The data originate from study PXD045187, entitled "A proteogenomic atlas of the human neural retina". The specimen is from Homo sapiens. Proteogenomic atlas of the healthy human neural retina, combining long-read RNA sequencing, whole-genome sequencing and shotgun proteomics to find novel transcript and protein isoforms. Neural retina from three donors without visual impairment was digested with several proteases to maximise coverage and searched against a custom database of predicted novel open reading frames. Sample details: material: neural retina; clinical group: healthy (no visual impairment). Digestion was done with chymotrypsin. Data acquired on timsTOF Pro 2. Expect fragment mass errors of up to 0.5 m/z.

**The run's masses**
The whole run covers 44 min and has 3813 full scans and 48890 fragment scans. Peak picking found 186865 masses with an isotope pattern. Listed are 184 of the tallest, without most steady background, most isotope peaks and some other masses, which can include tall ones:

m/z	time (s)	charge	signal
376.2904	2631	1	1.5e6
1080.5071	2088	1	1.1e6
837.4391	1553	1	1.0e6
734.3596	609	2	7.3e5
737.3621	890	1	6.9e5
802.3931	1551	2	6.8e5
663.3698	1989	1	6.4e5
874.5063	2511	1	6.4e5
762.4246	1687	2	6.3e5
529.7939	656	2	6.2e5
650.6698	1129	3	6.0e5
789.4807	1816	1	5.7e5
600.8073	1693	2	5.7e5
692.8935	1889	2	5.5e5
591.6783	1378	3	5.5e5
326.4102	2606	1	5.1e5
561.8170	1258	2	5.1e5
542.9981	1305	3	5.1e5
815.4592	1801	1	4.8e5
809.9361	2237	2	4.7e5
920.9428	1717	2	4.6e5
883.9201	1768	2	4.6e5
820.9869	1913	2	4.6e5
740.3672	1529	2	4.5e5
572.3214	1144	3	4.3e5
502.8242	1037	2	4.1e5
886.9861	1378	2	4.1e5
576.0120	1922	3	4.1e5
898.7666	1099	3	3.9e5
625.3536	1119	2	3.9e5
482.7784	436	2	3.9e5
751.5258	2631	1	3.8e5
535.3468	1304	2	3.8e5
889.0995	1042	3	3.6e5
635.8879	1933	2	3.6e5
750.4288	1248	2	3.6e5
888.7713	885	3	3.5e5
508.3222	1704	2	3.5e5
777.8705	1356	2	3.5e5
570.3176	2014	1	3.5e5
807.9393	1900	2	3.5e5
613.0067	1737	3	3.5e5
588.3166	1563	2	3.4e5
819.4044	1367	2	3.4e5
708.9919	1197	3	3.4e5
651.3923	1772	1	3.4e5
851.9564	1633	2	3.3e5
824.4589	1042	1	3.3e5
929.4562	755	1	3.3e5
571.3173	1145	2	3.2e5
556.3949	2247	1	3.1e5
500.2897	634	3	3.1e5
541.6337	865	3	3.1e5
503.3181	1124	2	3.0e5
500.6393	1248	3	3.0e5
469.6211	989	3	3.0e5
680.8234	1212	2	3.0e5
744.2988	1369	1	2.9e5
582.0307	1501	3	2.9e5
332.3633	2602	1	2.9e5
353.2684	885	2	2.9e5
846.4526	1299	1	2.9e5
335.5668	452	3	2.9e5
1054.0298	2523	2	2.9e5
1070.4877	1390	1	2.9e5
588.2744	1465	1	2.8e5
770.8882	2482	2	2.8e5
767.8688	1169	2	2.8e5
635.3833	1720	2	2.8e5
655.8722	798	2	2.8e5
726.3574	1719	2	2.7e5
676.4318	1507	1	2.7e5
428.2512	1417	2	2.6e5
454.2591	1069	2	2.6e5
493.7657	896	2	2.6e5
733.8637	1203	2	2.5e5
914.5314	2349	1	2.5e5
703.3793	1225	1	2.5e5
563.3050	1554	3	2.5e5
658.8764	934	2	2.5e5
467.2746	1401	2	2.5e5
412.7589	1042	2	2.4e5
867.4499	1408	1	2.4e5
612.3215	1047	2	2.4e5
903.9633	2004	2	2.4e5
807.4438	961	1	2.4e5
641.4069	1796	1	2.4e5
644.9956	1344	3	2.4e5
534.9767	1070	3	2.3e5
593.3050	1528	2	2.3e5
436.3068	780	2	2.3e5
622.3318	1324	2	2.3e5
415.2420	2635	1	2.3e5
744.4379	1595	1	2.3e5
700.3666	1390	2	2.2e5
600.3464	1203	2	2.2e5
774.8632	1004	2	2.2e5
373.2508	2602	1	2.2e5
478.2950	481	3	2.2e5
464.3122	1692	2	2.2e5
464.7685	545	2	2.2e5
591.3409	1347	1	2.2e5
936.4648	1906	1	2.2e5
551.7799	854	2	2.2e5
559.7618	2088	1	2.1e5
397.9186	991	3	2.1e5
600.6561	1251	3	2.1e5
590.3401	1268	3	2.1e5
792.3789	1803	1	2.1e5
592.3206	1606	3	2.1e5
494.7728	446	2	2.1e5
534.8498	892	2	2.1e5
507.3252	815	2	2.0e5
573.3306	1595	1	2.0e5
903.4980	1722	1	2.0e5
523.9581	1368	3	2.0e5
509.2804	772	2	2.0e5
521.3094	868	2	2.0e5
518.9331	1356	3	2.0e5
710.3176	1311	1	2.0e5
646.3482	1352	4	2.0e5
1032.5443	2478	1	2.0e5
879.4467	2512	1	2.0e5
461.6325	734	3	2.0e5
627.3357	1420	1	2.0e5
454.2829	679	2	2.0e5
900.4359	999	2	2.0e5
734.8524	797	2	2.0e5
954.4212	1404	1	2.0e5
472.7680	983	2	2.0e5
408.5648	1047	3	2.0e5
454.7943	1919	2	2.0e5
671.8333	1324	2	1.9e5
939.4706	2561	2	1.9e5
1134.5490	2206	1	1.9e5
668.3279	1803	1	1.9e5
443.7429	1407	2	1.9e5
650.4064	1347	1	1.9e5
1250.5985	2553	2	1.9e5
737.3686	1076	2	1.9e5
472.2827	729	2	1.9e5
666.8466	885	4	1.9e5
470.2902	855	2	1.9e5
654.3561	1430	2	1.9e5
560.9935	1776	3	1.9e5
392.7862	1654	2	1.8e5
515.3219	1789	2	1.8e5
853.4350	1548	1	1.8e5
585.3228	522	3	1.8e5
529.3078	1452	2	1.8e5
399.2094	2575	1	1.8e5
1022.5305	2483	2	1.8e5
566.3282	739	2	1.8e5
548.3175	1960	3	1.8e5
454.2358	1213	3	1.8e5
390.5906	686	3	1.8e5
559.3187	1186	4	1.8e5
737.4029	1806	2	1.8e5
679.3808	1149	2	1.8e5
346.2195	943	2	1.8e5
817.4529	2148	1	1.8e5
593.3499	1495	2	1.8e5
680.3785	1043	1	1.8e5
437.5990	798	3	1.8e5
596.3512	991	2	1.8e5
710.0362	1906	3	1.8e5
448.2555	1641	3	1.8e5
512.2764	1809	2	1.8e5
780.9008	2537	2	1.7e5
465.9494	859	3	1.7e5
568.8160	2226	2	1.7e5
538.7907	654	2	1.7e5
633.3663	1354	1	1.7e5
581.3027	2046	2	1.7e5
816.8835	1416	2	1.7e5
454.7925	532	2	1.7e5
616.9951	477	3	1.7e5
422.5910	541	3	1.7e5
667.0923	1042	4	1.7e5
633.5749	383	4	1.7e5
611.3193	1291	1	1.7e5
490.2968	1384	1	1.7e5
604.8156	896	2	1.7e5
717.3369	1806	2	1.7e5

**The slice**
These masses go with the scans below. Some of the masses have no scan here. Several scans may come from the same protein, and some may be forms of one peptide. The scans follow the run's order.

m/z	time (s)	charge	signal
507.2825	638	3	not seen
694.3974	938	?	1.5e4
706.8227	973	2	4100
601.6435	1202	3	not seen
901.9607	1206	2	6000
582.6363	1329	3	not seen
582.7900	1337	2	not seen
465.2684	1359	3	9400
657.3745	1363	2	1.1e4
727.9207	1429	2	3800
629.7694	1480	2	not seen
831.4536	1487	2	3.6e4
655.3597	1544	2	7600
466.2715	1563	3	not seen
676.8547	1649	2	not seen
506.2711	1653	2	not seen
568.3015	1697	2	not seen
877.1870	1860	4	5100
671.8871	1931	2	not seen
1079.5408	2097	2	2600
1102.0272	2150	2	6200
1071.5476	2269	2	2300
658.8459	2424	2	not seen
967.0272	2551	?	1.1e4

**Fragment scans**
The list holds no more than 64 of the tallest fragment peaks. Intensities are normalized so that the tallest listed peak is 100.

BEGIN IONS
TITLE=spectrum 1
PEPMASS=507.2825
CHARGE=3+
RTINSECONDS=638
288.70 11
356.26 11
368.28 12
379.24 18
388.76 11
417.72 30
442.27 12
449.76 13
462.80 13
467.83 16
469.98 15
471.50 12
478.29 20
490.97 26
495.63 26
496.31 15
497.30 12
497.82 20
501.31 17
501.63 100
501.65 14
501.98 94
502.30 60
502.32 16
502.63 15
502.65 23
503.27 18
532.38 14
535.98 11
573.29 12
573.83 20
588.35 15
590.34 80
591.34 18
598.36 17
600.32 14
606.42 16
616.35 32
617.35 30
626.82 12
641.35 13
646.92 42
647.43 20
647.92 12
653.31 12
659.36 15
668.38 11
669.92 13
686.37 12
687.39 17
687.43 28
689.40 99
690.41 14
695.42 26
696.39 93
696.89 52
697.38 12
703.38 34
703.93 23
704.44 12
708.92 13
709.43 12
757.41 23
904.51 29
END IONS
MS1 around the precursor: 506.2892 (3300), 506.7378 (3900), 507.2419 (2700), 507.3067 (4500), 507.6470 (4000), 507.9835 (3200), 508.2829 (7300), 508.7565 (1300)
Best match: KGTESISKVSEQVK
Estimated probability: 0.99
Annotation: y3-H2O at 356.26, parent-H2O+++ at 501.63, y4 or b5 at 503.27, y5-NH3 at 573.29, b11++ at 573.83, y5 at 590.34, y5 M+1 at 591.34, b6-H2O at 598.36, b6 at 616.35, b13++ or y13-H2O++ at 687.39, y6 at 689.40, y6 M+1 at 690.41, y13++ at 696.39, b7 at 703.38, y8 at 904.51

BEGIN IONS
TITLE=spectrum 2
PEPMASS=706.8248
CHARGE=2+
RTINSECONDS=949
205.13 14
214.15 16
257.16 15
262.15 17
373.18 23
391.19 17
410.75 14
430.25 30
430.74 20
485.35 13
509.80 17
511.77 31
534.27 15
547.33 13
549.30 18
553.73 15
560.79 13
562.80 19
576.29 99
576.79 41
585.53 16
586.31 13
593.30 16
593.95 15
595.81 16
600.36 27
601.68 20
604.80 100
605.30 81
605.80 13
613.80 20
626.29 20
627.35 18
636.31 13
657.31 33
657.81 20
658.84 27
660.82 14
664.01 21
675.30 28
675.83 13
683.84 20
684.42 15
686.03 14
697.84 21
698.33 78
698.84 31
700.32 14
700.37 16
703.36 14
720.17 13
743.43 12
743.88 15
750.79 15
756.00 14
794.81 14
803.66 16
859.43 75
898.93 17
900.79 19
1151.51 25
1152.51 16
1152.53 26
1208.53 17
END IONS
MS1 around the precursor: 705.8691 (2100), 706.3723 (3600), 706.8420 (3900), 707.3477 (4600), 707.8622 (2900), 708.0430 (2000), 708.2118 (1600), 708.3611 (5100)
Best match: VKTRDGSDYEGW
Estimated probability: 0.99
Annotation: y1 at 205.13, y2 at 262.15, y3-H2O at 373.18, y3 at 391.19, b8++ at 430.25, b4 at 485.35, b9++ at 511.77, b10++ at 576.29, y10++ at 593.30, b5 at 600.36, b11++ at 604.80, b6 or y11++ at 657.31, parent-H2O++ at 697.84, b8 at 859.43, b10 at 1151.51, b10 M+1 at 1152.51, b11 at 1208.53

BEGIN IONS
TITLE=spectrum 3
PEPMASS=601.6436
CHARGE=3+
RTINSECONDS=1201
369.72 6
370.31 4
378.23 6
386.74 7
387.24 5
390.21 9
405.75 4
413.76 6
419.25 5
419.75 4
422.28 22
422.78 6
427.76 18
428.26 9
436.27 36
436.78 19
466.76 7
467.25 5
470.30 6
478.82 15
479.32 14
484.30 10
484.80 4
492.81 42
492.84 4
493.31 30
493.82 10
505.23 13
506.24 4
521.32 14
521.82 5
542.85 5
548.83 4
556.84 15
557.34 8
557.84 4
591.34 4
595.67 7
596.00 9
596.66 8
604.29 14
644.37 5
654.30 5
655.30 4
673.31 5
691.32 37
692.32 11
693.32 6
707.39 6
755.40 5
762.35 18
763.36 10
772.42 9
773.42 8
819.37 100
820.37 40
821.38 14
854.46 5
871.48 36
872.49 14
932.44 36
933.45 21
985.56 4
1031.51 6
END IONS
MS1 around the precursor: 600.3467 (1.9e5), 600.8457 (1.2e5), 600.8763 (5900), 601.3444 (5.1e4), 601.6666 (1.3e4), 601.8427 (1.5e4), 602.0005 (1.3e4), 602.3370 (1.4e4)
Best match: KKLNC(+57.02)QVIGASVDSHF
Estimated probability: 0.99
Annotation: b3 at 370.31, b6++ at 386.74, y3 at 390.21, b7++ at 436.27, y9++ at 466.76, b4 at 484.30, b8++ at 492.81, y4 at 505.23, y4 M+1 at 506.24, b9++ at 521.32, b10++ at 556.84, parent-H2O+++ at 596.00, y5 at 604.29, b5 at 644.37, y6-H2O at 673.31, y6 at 691.32, y6 M+1 at 692.32, b13++ at 707.39, b6-NH3 at 755.40, y7 at 762.35, y7 M+1 at 763.36, b6 at 772.42, y8 at 819.37, y8 M+1 at 820.37, b7-NH3 at 854.46, b7 at 871.48, b7 M+1 at 872.49, y9 at 932.44, y9 M+1 at 933.45, y10 at 1031.51

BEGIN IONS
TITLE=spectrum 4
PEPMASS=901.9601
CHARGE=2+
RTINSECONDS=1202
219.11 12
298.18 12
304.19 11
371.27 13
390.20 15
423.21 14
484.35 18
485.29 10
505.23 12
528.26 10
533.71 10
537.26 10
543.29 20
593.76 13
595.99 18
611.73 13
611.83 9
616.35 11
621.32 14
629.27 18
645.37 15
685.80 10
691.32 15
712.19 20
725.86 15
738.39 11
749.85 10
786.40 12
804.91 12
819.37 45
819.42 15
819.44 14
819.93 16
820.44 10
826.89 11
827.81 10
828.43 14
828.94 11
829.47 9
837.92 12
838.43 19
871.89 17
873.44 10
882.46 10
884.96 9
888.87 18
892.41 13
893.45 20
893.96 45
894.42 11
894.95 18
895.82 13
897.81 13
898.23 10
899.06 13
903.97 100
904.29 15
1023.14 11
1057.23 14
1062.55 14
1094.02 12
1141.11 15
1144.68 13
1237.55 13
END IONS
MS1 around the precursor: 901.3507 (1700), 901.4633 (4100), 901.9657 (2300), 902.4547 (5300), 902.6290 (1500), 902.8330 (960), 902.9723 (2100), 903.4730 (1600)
Same neutral mass as scan 3, at another charge and at about the same time. Shared peaks include scan 3's b4, y3, y4, y6 and y8.
Best match: KKLNC(+57.02)QVIGASVDSHF
Estimated probability: 0.99
Annotation: y3 at 390.20, b4 at 484.35, y4 at 505.23, a5 at 616.35, y6 at 691.32, y8 at 819.37, y15++ at 837.92

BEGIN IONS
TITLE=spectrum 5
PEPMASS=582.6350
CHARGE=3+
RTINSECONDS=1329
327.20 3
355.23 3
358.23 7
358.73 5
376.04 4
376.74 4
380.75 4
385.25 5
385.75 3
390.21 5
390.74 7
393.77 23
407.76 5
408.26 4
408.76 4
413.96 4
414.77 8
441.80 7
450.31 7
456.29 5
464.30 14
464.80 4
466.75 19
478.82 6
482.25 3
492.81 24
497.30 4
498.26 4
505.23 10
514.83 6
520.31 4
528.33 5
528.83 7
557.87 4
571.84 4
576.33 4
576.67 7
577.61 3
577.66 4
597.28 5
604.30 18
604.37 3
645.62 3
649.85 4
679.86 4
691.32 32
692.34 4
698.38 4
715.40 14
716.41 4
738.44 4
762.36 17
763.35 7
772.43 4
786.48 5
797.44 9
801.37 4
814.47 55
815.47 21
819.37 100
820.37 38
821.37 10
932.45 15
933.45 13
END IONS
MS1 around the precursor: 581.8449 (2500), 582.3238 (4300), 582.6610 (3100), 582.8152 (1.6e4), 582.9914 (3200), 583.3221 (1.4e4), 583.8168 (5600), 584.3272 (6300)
Compared with scan 4, this peptide measures about 57.02 Da lighter. The peaks in common include scan 4's y3, y4, y6 and y8.
Best match: KKLNCQVIGASVDSHF
Estimated probability: 0.99
Annotation: y3 at 390.21, b8++ at 464.30, y9++ at 466.75, b9++ at 492.81, y4 at 505.23, b10++ at 528.33, y5 at 604.30, y6 at 691.32, y6 M+1 at 692.34, b6-NH3 at 698.38, b6 at 715.40, b6 M+1 at 716.41, y7 at 762.36, y7 M+1 at 763.35, b7-NH3 at 797.44, b7 at 814.47, b7 M+1 at 815.47, y8 at 819.37, y8 M+1 at 820.37, y9 at 932.45

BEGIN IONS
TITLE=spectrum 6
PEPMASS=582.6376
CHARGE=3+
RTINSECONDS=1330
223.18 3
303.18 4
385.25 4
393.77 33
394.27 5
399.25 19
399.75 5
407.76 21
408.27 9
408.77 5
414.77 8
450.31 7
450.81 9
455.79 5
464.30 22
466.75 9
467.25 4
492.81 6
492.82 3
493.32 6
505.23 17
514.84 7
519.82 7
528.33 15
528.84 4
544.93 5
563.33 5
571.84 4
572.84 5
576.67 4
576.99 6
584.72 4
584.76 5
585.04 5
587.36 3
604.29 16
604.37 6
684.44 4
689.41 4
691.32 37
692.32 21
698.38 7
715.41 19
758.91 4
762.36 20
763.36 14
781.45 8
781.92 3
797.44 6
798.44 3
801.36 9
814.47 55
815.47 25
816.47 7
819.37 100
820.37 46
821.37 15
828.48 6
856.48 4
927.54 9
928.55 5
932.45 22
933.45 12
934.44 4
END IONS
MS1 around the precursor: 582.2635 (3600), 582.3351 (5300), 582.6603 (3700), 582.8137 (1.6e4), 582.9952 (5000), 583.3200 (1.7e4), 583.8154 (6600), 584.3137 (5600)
The same precursor as scan 5 and at about the same time. Recurring here: scan 5's b10++, y4, y5, y6, y7, y8, y9 and y9++.
Best match: KKLNCQVIGASVDSHF
Estimated probability: 0.99
Annotation: y2 at 303.18, b7++ at 407.76, b8++ at 464.30, y9++ at 466.75, b9++ at 492.81, y4 at 505.23, b10++ at 528.33, b5 at 587.36, y5 at 604.29, y6 at 691.32, y6 M+1 at 692.32, b6-NH3 at 698.38, b6 at 715.41, y7 at 762.36, b7-NH3 at 797.44, b7-NH3 M+1 at 798.44, y8-H2O or y15-NH3++ at 801.36, b7 at 814.47, b7 M+1 at 815.47, y8 at 819.37, y8 M+1 at 820.37, b8 at 927.54, b8 M+1 at 928.55, y9 at 932.45, y9 M+1 at 933.45

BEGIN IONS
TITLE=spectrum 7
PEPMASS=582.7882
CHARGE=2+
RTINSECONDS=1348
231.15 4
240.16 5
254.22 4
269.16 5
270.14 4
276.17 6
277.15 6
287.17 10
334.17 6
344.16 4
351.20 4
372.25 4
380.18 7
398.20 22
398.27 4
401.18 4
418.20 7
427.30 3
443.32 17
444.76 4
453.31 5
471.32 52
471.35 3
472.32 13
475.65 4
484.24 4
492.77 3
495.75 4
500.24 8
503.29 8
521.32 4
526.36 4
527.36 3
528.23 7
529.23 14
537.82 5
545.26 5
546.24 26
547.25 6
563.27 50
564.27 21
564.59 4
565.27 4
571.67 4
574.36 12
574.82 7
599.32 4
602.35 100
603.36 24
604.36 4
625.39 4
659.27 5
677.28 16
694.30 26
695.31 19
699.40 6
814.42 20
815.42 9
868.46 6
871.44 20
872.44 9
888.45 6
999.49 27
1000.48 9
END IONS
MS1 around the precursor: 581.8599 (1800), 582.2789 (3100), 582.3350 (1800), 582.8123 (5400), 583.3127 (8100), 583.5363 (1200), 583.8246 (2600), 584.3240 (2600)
Best match: KATAVMPDGQF
Estimated probability: 0.99
Annotation: y2-H2O at 276.17, y2-NH3 at 277.15, y3-NH3 at 334.17, a4 at 344.16, y3 at 351.20, b4 at 372.25, a5 at 443.32, b5-H2O at 453.31, b5 at 471.32, y5-H2O at 545.26, y5-NH3 at 546.24, y5-NH3 M+1 at 547.25, y5 at 563.27, y5 M+1 at 564.27, b6 at 602.35, b6 M+1 at 603.36, y6-NH3 at 677.28, y6 at 694.30, b7 at 699.40, b8 at 814.42, b8 M+1 at 815.42, b9 at 871.44, b9 M+1 at 872.44, b10 at 999.49, b10 M+1 at 1000.48

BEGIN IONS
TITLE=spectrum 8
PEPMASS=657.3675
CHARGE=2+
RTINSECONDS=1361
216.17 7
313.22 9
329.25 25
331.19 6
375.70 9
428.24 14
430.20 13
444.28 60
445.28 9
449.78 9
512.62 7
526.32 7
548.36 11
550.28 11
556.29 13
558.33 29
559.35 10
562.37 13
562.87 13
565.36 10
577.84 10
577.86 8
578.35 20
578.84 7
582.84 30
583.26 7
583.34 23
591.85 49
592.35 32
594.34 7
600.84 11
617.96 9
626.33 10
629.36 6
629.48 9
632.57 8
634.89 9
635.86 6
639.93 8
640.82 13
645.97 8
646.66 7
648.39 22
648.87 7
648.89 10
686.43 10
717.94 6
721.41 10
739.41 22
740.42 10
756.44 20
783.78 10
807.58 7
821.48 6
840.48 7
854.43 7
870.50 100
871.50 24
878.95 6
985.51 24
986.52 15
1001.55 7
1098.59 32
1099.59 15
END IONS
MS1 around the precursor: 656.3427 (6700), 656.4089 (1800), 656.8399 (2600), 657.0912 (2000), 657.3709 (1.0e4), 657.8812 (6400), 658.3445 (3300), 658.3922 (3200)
Best match: SKIDPSKPESIL
Estimated probability: 0.99
Annotation: b2 at 216.17, b3 at 329.25, b4 at 444.28, b4 M+1 at 445.28, y5 at 558.33, y5 M+1 at 559.35, b11++ at 591.85, parent-H2O++ at 648.39, y6 at 686.43, b7-NH3 at 739.41, b7-NH3 M+1 at 740.42, b7 at 756.44, y8 at 870.50, y8 M+1 at 871.50, y9 at 985.51, y9 M+1 at 986.52, y10 at 1098.59, y10 M+1 at 1099.59

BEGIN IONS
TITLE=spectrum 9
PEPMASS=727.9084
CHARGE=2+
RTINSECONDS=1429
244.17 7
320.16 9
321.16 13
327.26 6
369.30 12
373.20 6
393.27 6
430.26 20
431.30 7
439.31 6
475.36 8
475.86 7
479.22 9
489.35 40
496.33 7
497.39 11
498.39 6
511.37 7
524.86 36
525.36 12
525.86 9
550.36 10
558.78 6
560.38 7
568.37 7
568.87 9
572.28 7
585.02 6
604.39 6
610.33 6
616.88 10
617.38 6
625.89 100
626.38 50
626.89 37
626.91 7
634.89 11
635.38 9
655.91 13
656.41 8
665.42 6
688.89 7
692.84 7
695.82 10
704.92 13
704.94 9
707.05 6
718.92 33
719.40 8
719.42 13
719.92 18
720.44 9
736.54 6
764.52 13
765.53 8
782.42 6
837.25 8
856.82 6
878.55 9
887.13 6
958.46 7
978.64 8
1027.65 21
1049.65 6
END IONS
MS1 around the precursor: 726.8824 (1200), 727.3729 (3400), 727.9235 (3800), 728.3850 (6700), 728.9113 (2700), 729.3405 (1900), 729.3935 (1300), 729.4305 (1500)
Best match: VLRKPGINVASDW
Estimated probability: 0.99
Annotation: y2 at 320.16, b3 at 369.30, b9++ at 489.35, b4 at 497.39, b10++ at 524.86, b12++ at 625.89, parent-H2O++ at 718.92, a7 at 736.54, b7 at 764.52, b7 M+1 at 765.53, b8 at 878.55, y9 at 958.46

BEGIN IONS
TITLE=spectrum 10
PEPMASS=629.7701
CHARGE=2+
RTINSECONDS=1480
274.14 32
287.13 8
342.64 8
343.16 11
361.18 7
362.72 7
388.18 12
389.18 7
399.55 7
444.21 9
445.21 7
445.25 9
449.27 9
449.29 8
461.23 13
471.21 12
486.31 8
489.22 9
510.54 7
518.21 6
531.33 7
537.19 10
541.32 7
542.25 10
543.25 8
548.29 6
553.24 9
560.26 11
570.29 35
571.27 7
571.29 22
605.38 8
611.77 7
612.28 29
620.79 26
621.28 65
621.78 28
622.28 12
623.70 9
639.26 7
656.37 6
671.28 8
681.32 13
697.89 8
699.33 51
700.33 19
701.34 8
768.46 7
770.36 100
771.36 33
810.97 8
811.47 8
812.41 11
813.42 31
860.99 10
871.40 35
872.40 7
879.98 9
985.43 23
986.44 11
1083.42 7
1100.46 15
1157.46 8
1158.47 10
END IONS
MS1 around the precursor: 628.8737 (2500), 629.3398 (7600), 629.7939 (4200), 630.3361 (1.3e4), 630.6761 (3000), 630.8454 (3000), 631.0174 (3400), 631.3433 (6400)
Best match: TGDNTAEWDHL
Estimated probability: 0.99
Annotation: b3 at 274.14, b4 at 388.18, a5 at 461.23, b5-H2O at 471.21, b5 at 489.22, b6-H2O at 542.25, y4-NH3 at 553.24, b6 at 560.26, y4 at 570.29, y4 M+1 at 571.27, parent-H2O++ at 620.79, b7-H2O at 671.28, y5-H2O at 681.32, y5 at 699.33, y5 M+1 at 700.33, y6 at 770.36, y6 M+1 at 771.36, y7 at 871.40, y7 M+1 at 872.40, y8 at 985.43, y8 M+1 at 986.44, y9-NH3 at 1083.42, y9 at 1100.46, y10 at 1157.46

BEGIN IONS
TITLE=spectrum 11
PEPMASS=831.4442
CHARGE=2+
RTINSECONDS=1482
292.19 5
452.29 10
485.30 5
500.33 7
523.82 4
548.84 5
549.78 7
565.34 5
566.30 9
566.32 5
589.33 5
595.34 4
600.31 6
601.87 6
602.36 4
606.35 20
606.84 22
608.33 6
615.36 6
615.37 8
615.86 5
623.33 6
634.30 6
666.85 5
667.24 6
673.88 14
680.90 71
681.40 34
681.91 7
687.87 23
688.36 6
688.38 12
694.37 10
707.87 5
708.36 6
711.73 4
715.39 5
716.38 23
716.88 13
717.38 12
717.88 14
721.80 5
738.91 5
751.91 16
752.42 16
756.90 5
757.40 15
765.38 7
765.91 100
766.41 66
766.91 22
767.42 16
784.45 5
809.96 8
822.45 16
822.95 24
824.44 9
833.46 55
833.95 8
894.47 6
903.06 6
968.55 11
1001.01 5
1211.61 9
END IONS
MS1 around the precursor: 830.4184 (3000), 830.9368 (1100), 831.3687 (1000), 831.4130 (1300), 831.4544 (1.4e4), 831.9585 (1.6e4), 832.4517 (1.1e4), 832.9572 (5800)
Best match: VSDPKRTIAQDYGVL
Estimated probability: 0.99
Annotation: y5 at 566.30, b11++ at 606.35, y12++ at 680.90, b12++ at 687.87, y6 at 694.37, b13++ at 716.38, y7 at 765.38, b14++ at 765.91, b7 at 784.45, parent-H2O++ at 822.45, b9 at 968.55, b11 at 1211.61

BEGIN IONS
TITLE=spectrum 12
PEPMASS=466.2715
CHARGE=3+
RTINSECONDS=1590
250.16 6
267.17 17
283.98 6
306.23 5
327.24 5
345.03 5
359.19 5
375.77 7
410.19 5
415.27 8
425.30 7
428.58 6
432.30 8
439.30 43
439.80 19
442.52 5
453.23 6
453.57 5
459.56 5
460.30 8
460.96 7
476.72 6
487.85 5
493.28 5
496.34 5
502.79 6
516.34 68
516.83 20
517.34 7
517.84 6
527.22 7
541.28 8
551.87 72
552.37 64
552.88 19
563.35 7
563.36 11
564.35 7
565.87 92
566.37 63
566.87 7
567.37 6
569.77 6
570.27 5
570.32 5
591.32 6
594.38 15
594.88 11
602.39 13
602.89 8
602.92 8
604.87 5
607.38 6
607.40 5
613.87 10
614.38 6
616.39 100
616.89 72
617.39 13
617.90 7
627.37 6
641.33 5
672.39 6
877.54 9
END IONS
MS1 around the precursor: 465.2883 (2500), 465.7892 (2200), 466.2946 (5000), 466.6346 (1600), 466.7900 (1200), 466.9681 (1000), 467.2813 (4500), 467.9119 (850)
Best match: no peptide assigned

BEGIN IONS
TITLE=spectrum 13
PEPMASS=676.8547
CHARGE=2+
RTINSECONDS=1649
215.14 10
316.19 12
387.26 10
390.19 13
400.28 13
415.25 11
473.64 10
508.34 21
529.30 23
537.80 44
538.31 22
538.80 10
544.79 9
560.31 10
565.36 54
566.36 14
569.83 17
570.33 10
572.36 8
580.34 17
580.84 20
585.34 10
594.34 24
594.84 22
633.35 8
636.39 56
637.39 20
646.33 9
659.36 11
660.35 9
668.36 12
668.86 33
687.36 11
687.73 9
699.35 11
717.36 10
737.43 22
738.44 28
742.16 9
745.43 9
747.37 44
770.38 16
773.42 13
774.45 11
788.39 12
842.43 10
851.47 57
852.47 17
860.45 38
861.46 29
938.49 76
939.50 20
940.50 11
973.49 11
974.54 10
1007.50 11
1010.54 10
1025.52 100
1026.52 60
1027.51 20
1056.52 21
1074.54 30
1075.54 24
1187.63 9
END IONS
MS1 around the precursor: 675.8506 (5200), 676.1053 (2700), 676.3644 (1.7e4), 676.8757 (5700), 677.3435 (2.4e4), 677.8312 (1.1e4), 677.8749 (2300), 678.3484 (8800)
Best match: VDISSNTAGKTLF
Estimated probability: 0.99
Annotation: b2 at 215.14, a4 at 387.26, b4 at 415.25, y4 at 508.34, b11++ at 537.80, y5 at 565.36, y5 M+1 at 566.36, y11++ at 569.83, y6 at 636.39, y6 M+1 at 637.39, b7-H2O at 699.35, b7 at 717.36, y7 at 737.43, b8-H2O at 770.38, b8 at 788.39, y8 at 851.47, y8 M+1 at 852.47, y9 at 938.49, y9 M+1 at 939.50, b10 at 973.49, y10-H2O at 1007.50, y10 at 1025.52, y10 M+1 at 1026.52, b11-H2O at 1056.52, b11 at 1074.54, b11 M+1 at 1075.54, b12 at 1187.63

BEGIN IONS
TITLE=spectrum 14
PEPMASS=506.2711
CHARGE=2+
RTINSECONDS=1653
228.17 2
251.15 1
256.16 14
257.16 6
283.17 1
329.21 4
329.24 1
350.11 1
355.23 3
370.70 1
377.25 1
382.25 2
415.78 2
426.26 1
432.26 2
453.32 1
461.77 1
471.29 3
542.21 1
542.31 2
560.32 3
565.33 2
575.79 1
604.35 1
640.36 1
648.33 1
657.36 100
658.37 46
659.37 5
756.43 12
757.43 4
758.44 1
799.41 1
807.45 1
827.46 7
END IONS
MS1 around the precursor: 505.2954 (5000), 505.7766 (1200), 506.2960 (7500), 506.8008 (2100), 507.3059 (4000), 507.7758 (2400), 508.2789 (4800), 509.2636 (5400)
Best match: (+42.01)-AAAVPQRAW
Estimated probability: 0.99
Annotation: a3 at 228.17, b3 at 256.16, y5++ at 329.21, b4 at 355.23, y3 at 432.26, y4 at 560.32, y5 at 657.36, y5 M+1 at 658.37, y6 at 756.43, y6 M+1 at 757.43, y7 at 827.46

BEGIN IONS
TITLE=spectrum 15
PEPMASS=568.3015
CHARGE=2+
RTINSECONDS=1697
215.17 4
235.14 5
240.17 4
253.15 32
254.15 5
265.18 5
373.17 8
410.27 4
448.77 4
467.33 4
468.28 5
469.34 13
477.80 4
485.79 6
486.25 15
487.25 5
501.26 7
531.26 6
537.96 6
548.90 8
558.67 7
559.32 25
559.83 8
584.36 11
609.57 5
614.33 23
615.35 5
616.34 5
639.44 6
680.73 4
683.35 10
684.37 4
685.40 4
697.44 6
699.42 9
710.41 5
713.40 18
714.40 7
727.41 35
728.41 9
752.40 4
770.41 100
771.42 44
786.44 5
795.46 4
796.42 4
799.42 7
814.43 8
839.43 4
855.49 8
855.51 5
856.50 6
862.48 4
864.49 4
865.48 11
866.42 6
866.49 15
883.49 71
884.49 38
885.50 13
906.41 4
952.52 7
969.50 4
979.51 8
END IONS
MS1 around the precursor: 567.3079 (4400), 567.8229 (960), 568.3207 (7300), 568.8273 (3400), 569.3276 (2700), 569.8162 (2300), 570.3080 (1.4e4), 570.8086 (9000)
Best match: GVLKADEGISF
Estimated probability: 0.99
Annotation: y2 at 253.15, b5 at 469.34, b10++ at 486.25, parent-H2O++ at 559.32, b6 at 584.36, a7 at 685.40, b7 at 713.40, b7 M+1 at 714.40, b8-H2O at 752.40, b8 at 770.41, b8 M+1 at 771.42, a9 at 855.49, b9-H2O at 865.48, y8 at 866.49, b9 at 883.49, b9 M+1 at 884.49, b10-H2O at 952.52, y9 at 979.51

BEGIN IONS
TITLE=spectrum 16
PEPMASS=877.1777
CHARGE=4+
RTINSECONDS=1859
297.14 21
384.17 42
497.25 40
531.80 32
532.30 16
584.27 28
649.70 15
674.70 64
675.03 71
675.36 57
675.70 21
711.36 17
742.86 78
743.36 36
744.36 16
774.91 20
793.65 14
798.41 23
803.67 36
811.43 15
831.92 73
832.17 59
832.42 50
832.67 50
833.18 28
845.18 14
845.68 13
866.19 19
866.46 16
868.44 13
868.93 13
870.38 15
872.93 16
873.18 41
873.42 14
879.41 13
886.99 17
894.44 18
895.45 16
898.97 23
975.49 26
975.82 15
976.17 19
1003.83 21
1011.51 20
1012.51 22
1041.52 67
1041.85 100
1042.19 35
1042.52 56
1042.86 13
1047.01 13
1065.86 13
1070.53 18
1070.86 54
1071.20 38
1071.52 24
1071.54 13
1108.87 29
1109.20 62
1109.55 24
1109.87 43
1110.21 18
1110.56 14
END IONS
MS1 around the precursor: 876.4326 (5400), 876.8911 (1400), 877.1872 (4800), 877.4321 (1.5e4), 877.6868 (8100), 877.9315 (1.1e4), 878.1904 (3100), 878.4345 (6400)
Best match: none found

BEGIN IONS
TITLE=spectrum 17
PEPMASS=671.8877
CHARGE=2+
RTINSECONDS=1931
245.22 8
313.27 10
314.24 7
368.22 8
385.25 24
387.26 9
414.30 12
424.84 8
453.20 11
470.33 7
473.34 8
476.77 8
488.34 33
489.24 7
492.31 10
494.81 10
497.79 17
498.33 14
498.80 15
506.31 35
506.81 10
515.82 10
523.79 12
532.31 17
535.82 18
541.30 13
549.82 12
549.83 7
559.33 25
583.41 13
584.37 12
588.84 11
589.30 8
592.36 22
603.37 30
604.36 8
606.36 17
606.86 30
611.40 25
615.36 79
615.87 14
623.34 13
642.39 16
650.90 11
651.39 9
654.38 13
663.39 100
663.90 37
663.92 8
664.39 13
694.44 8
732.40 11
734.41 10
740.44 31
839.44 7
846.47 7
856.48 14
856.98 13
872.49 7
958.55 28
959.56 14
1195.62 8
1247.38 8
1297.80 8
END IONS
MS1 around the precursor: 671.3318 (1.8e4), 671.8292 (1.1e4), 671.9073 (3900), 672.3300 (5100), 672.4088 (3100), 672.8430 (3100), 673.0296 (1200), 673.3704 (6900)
Best match: RLDLLEDRSLL
Estimated probability: 0.99
Annotation: y2 at 245.22, b3-NH3 at 368.22, b3 at 385.25, y4 at 488.34, y4 M+1 at 489.24, b4 at 498.33, b8++ at 506.31, b9++ at 549.82, a5 at 583.41, y5 at 603.37, y5 M+1 at 604.36, b10++ at 606.36, b5 at 611.40, y6 at 732.40, b6 at 740.44, y8 at 958.55, y8 M+1 at 959.56

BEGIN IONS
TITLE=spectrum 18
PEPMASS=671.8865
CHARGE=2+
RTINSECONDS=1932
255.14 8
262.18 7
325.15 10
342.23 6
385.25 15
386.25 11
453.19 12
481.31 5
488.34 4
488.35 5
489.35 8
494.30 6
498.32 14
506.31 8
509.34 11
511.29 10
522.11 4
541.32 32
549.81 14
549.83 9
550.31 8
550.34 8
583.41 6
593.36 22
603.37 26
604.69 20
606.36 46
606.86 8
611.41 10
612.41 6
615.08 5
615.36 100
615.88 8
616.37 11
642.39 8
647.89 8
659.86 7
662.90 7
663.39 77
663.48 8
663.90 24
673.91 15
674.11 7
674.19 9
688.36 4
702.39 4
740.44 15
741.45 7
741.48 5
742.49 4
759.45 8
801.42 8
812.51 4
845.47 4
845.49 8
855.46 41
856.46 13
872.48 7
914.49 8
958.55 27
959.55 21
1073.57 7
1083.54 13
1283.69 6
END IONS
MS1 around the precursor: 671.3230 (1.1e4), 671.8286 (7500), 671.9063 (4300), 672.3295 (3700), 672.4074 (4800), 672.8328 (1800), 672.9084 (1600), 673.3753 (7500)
The same precursor as scan 17 and at about the same time. Shared peaks include that scan's b5, b6, b8++, b9++, b10++, y4, y5 and y8.
Best match: RLDLLEDRSLL
Estimated probability: 0.99
Annotation: b3 at 385.25, b4-NH3 at 481.31, y4 at 488.35, b4 at 498.32, b8++ at 506.31, b9++ at 549.81, a5 at 583.41, b5-H2O at 593.36, y5 at 603.37, b10++ at 606.36, b5 at 611.41, parent-H2O++ at 662.90, b6 at 740.44, b6 M+1 at 741.45, y7 at 845.49, b7 at 855.46, b7 M+1 at 856.46, y8 at 958.55, y8 M+1 at 959.55, y9 at 1073.57

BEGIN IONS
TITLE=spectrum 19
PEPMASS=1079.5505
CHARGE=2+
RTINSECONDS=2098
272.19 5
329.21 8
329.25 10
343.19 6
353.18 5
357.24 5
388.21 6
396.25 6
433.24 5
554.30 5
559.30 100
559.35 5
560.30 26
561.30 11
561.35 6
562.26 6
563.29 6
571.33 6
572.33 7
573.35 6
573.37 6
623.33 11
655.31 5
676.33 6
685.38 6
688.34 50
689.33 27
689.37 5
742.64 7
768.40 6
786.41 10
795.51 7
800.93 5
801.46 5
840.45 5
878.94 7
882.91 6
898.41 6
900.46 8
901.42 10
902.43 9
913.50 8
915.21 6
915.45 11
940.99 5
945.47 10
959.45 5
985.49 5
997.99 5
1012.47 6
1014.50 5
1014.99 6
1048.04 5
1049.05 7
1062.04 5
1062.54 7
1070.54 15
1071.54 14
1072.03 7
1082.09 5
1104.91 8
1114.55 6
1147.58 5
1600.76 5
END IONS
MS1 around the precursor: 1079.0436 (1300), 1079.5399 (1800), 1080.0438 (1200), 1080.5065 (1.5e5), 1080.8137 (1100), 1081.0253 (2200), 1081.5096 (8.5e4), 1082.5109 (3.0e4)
Best match: SM(+15.99)VVQDGIVKALNVEPDGTGL
Estimated probability: 0.90
Annotation: y3-H2O at 272.19, y4-H2O at 329.25, b4 at 433.24, y6 at 559.30, b5 at 561.30, b6 at 676.33, y7 at 688.34, y7 M+1 at 689.33, y9 at 901.42, b9 at 945.47, y10 at 1014.50, parent-H2O++ at 1070.54

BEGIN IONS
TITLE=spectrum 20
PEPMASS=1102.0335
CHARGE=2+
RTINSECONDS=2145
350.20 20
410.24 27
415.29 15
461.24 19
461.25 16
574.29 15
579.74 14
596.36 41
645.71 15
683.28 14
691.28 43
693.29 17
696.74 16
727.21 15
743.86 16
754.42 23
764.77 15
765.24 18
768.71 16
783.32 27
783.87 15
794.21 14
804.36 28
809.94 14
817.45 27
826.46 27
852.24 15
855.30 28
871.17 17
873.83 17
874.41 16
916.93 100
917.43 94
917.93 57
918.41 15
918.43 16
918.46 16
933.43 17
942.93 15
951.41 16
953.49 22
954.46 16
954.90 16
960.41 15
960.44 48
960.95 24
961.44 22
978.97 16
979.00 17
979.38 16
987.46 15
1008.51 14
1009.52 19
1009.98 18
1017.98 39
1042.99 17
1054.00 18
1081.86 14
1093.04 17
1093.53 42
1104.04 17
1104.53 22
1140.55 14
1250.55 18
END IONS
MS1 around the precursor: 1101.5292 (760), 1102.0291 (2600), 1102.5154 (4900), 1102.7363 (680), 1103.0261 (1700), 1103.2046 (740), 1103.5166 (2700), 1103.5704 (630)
Best match: VALSPQGTAQGELFLDDGHTF
Estimated probability: 0.90
Annotation: y4 at 461.24, b6 at 596.36, y6 at 691.28, b8 at 754.42, y7 at 804.36, y17++ at 916.93, y8-H2O at 933.43, y8 at 951.41, b10 at 953.49, b10 M+1 at 954.46, y18++ at 960.44, parent-H2O++ at 1093.53, y11 at 1250.55

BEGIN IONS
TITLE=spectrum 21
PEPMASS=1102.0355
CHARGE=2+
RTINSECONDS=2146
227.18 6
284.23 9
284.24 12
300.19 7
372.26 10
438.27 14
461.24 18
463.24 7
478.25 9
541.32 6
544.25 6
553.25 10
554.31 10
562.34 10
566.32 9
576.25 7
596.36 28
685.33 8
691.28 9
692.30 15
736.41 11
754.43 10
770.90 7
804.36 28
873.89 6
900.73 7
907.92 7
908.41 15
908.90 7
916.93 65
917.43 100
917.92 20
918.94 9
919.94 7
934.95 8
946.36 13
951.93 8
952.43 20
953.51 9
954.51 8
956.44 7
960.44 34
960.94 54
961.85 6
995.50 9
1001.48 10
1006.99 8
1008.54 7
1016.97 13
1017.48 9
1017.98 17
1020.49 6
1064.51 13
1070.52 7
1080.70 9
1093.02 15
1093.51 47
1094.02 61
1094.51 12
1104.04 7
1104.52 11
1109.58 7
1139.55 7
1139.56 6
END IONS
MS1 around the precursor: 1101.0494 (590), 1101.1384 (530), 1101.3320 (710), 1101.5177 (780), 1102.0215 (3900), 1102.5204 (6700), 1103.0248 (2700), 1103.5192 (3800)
Same precursor as scan 20 and at about the same time. The peaks in common include that scan's b6, b8, y4, y6, y7, y17++ and y18++.
Best match: VALSPQGTAQGELFLDDGHTF
Estimated probability: 0.99
Annotation: b3 at 284.24, y4 at 461.24, y5 at 576.25, b6 at 596.36, y6 at 691.28, b8-H2O at 736.41, b8 at 754.43, y7 at 804.36, y17-H2O++ at 907.92, y17++ at 916.93, y18++ at 960.44, y19++ at 1016.97, y9 at 1064.51, parent-H2O++ at 1093.51, parent-NH3++ at 1094.02, b12 at 1139.55

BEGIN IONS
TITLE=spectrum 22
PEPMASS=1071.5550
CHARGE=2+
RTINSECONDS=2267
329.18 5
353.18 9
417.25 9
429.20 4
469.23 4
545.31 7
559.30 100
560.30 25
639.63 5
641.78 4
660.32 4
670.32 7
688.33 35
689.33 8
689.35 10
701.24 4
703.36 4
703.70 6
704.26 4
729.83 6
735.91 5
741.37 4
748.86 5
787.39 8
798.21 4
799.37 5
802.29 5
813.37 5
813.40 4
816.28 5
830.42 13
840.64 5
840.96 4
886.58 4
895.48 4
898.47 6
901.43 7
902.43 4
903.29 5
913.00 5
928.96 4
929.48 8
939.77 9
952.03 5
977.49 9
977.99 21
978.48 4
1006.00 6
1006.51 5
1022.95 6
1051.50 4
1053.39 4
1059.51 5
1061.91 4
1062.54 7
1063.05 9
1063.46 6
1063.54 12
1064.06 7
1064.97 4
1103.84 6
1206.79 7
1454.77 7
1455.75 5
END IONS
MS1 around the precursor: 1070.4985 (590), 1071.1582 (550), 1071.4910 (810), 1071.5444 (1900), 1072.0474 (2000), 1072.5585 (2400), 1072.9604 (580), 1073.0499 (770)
Against scan 19, the neutral mass is about 15.99 Da lighter. Recurring here: that scan's y6, y7 and y9. Shifted by that mass: that scan's b4 to 417.25, b5 to 545.31, b6 to 660.32, b9 to 929.48.
Best match: SMVVQDGIVKALNVEPDGTGL
Estimated probability: 0.99
Annotation: y4-H2O at 329.18, b4 at 417.25, b5 at 545.31, y6 at 559.30, y6 M+1 at 560.30, b6 at 660.32, y7-H2O at 670.32, y7 at 688.33, y8 at 787.39, b8-NH3 at 813.37, b8 at 830.42, y9 at 901.43, y9 M+1 at 902.43, y18++ at 913.00, b9 at 929.48, b19++ at 977.99, parent-H2O++ at 1062.54, parent-NH3++ at 1063.54, b14 at 1454.77, b14 M+1 at 1455.75

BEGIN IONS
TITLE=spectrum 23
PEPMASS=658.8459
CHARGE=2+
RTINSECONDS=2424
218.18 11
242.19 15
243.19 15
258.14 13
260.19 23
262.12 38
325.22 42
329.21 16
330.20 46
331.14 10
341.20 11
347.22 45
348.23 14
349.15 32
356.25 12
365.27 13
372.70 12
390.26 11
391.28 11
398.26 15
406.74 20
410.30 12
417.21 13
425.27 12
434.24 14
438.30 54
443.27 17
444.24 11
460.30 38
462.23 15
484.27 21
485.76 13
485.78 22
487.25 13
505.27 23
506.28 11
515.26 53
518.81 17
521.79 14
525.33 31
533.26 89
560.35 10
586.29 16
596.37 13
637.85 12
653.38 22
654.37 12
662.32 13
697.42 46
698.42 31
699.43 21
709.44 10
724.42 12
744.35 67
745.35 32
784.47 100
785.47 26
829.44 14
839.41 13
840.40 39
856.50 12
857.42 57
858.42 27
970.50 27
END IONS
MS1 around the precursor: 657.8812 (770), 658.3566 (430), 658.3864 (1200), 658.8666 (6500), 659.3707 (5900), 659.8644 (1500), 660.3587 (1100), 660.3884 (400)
Best match: TC(+57.02)SLAPNIISQL
Estimated probability: 0.99
Annotation: y2-H2O at 242.19, y2 at 260.19, b2 at 262.12, y3-H2O at 329.21, y3-NH3 at 330.20, y3 at 347.22, b3 at 349.15, a4 at 434.24, y4-NH3 at 443.27, y4 at 460.30, b4 at 462.23, a5 at 505.27, b5-H2O at 515.26, b5 at 533.26, b7 at 744.35, b7 M+1 at 745.35, y7 at 784.47, y7 M+1 at 785.47, b8-H2O at 839.41, b8-NH3 at 840.40, b8 at 857.42, b8 M+1 at 858.42, b9 at 970.50

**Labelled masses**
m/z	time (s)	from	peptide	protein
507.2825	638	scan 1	KGTESISKVSEQVK	FKBP3
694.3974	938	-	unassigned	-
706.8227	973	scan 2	VKTRDGSDYEGW	GANAB
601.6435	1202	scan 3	KKLNC(+57.02)QVIGASVDSHF	PRDX1
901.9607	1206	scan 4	KKLNC(+57.02)QVIGASVDSHF	PRDX1
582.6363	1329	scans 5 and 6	KKLNCQVIGASVDSHF	PRDX1
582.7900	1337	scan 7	KATAVMPDGQF	PRDX1
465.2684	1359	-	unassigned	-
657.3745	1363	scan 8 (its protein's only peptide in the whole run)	SKIDPSKPESIL	MESD (rests on one peptide)
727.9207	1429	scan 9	VLRKPGINVASDW	GANAB
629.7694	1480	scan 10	TGDNTAEWDHL	GANAB
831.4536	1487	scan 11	VSDPKRTIAQDYGVL	PRDX1
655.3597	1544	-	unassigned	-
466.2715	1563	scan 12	unassigned	-
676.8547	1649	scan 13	VDISSNTAGKTLF	GANAB
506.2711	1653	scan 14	(+42.01)-AAAVPQRAW	FKBP3
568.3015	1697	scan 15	GVLKADEGISF	PRDX1
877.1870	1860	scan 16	unassigned	-
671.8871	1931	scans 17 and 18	RLDLLEDRSLL	GANAB
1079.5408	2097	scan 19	SM(+15.99)VVQDGIVKALNVEPDGTGL	PRDX5
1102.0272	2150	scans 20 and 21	VALSPQGTAQGELFLDDGHTF	GANAB
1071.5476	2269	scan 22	SMVVQDGIVKALNVEPDGTGL	PRDX5
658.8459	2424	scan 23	TC(+57.02)SLAPNIISQL	PRDX5
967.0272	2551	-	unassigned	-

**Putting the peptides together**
- Scans 1 and 14: 2 peptides of Peptidyl-prolyl cis-trans isomerase FKBP3 (FKBP3, Q00688). These scans cover residues 2-10 and 73-86 of its 224 residues.
- Scans 2, 9, 10, 13, 17, 18, 20 and 21: 6 peptides of Neutral alpha-glucosidase AB (GANAB, Q14697). These scans cover residues 157-167, 323-335, 490-501, 616-626, 832-852 and 927-939 of its 944 residues.
- Scans 3, 4, 5, 6, 7, 11 and 15: 4 peptides of Peroxiredoxin-1 (PRDX1, Q06830). These scans cover residues 16-26, 67-82 and 105-127 of its 199 residues.
- Scans 19, 22 and 23: 2 peptides of Peroxiredoxin-5, mitochondrial (PRDX5, P30044). These scans cover residues 182-214 of its 214 residues.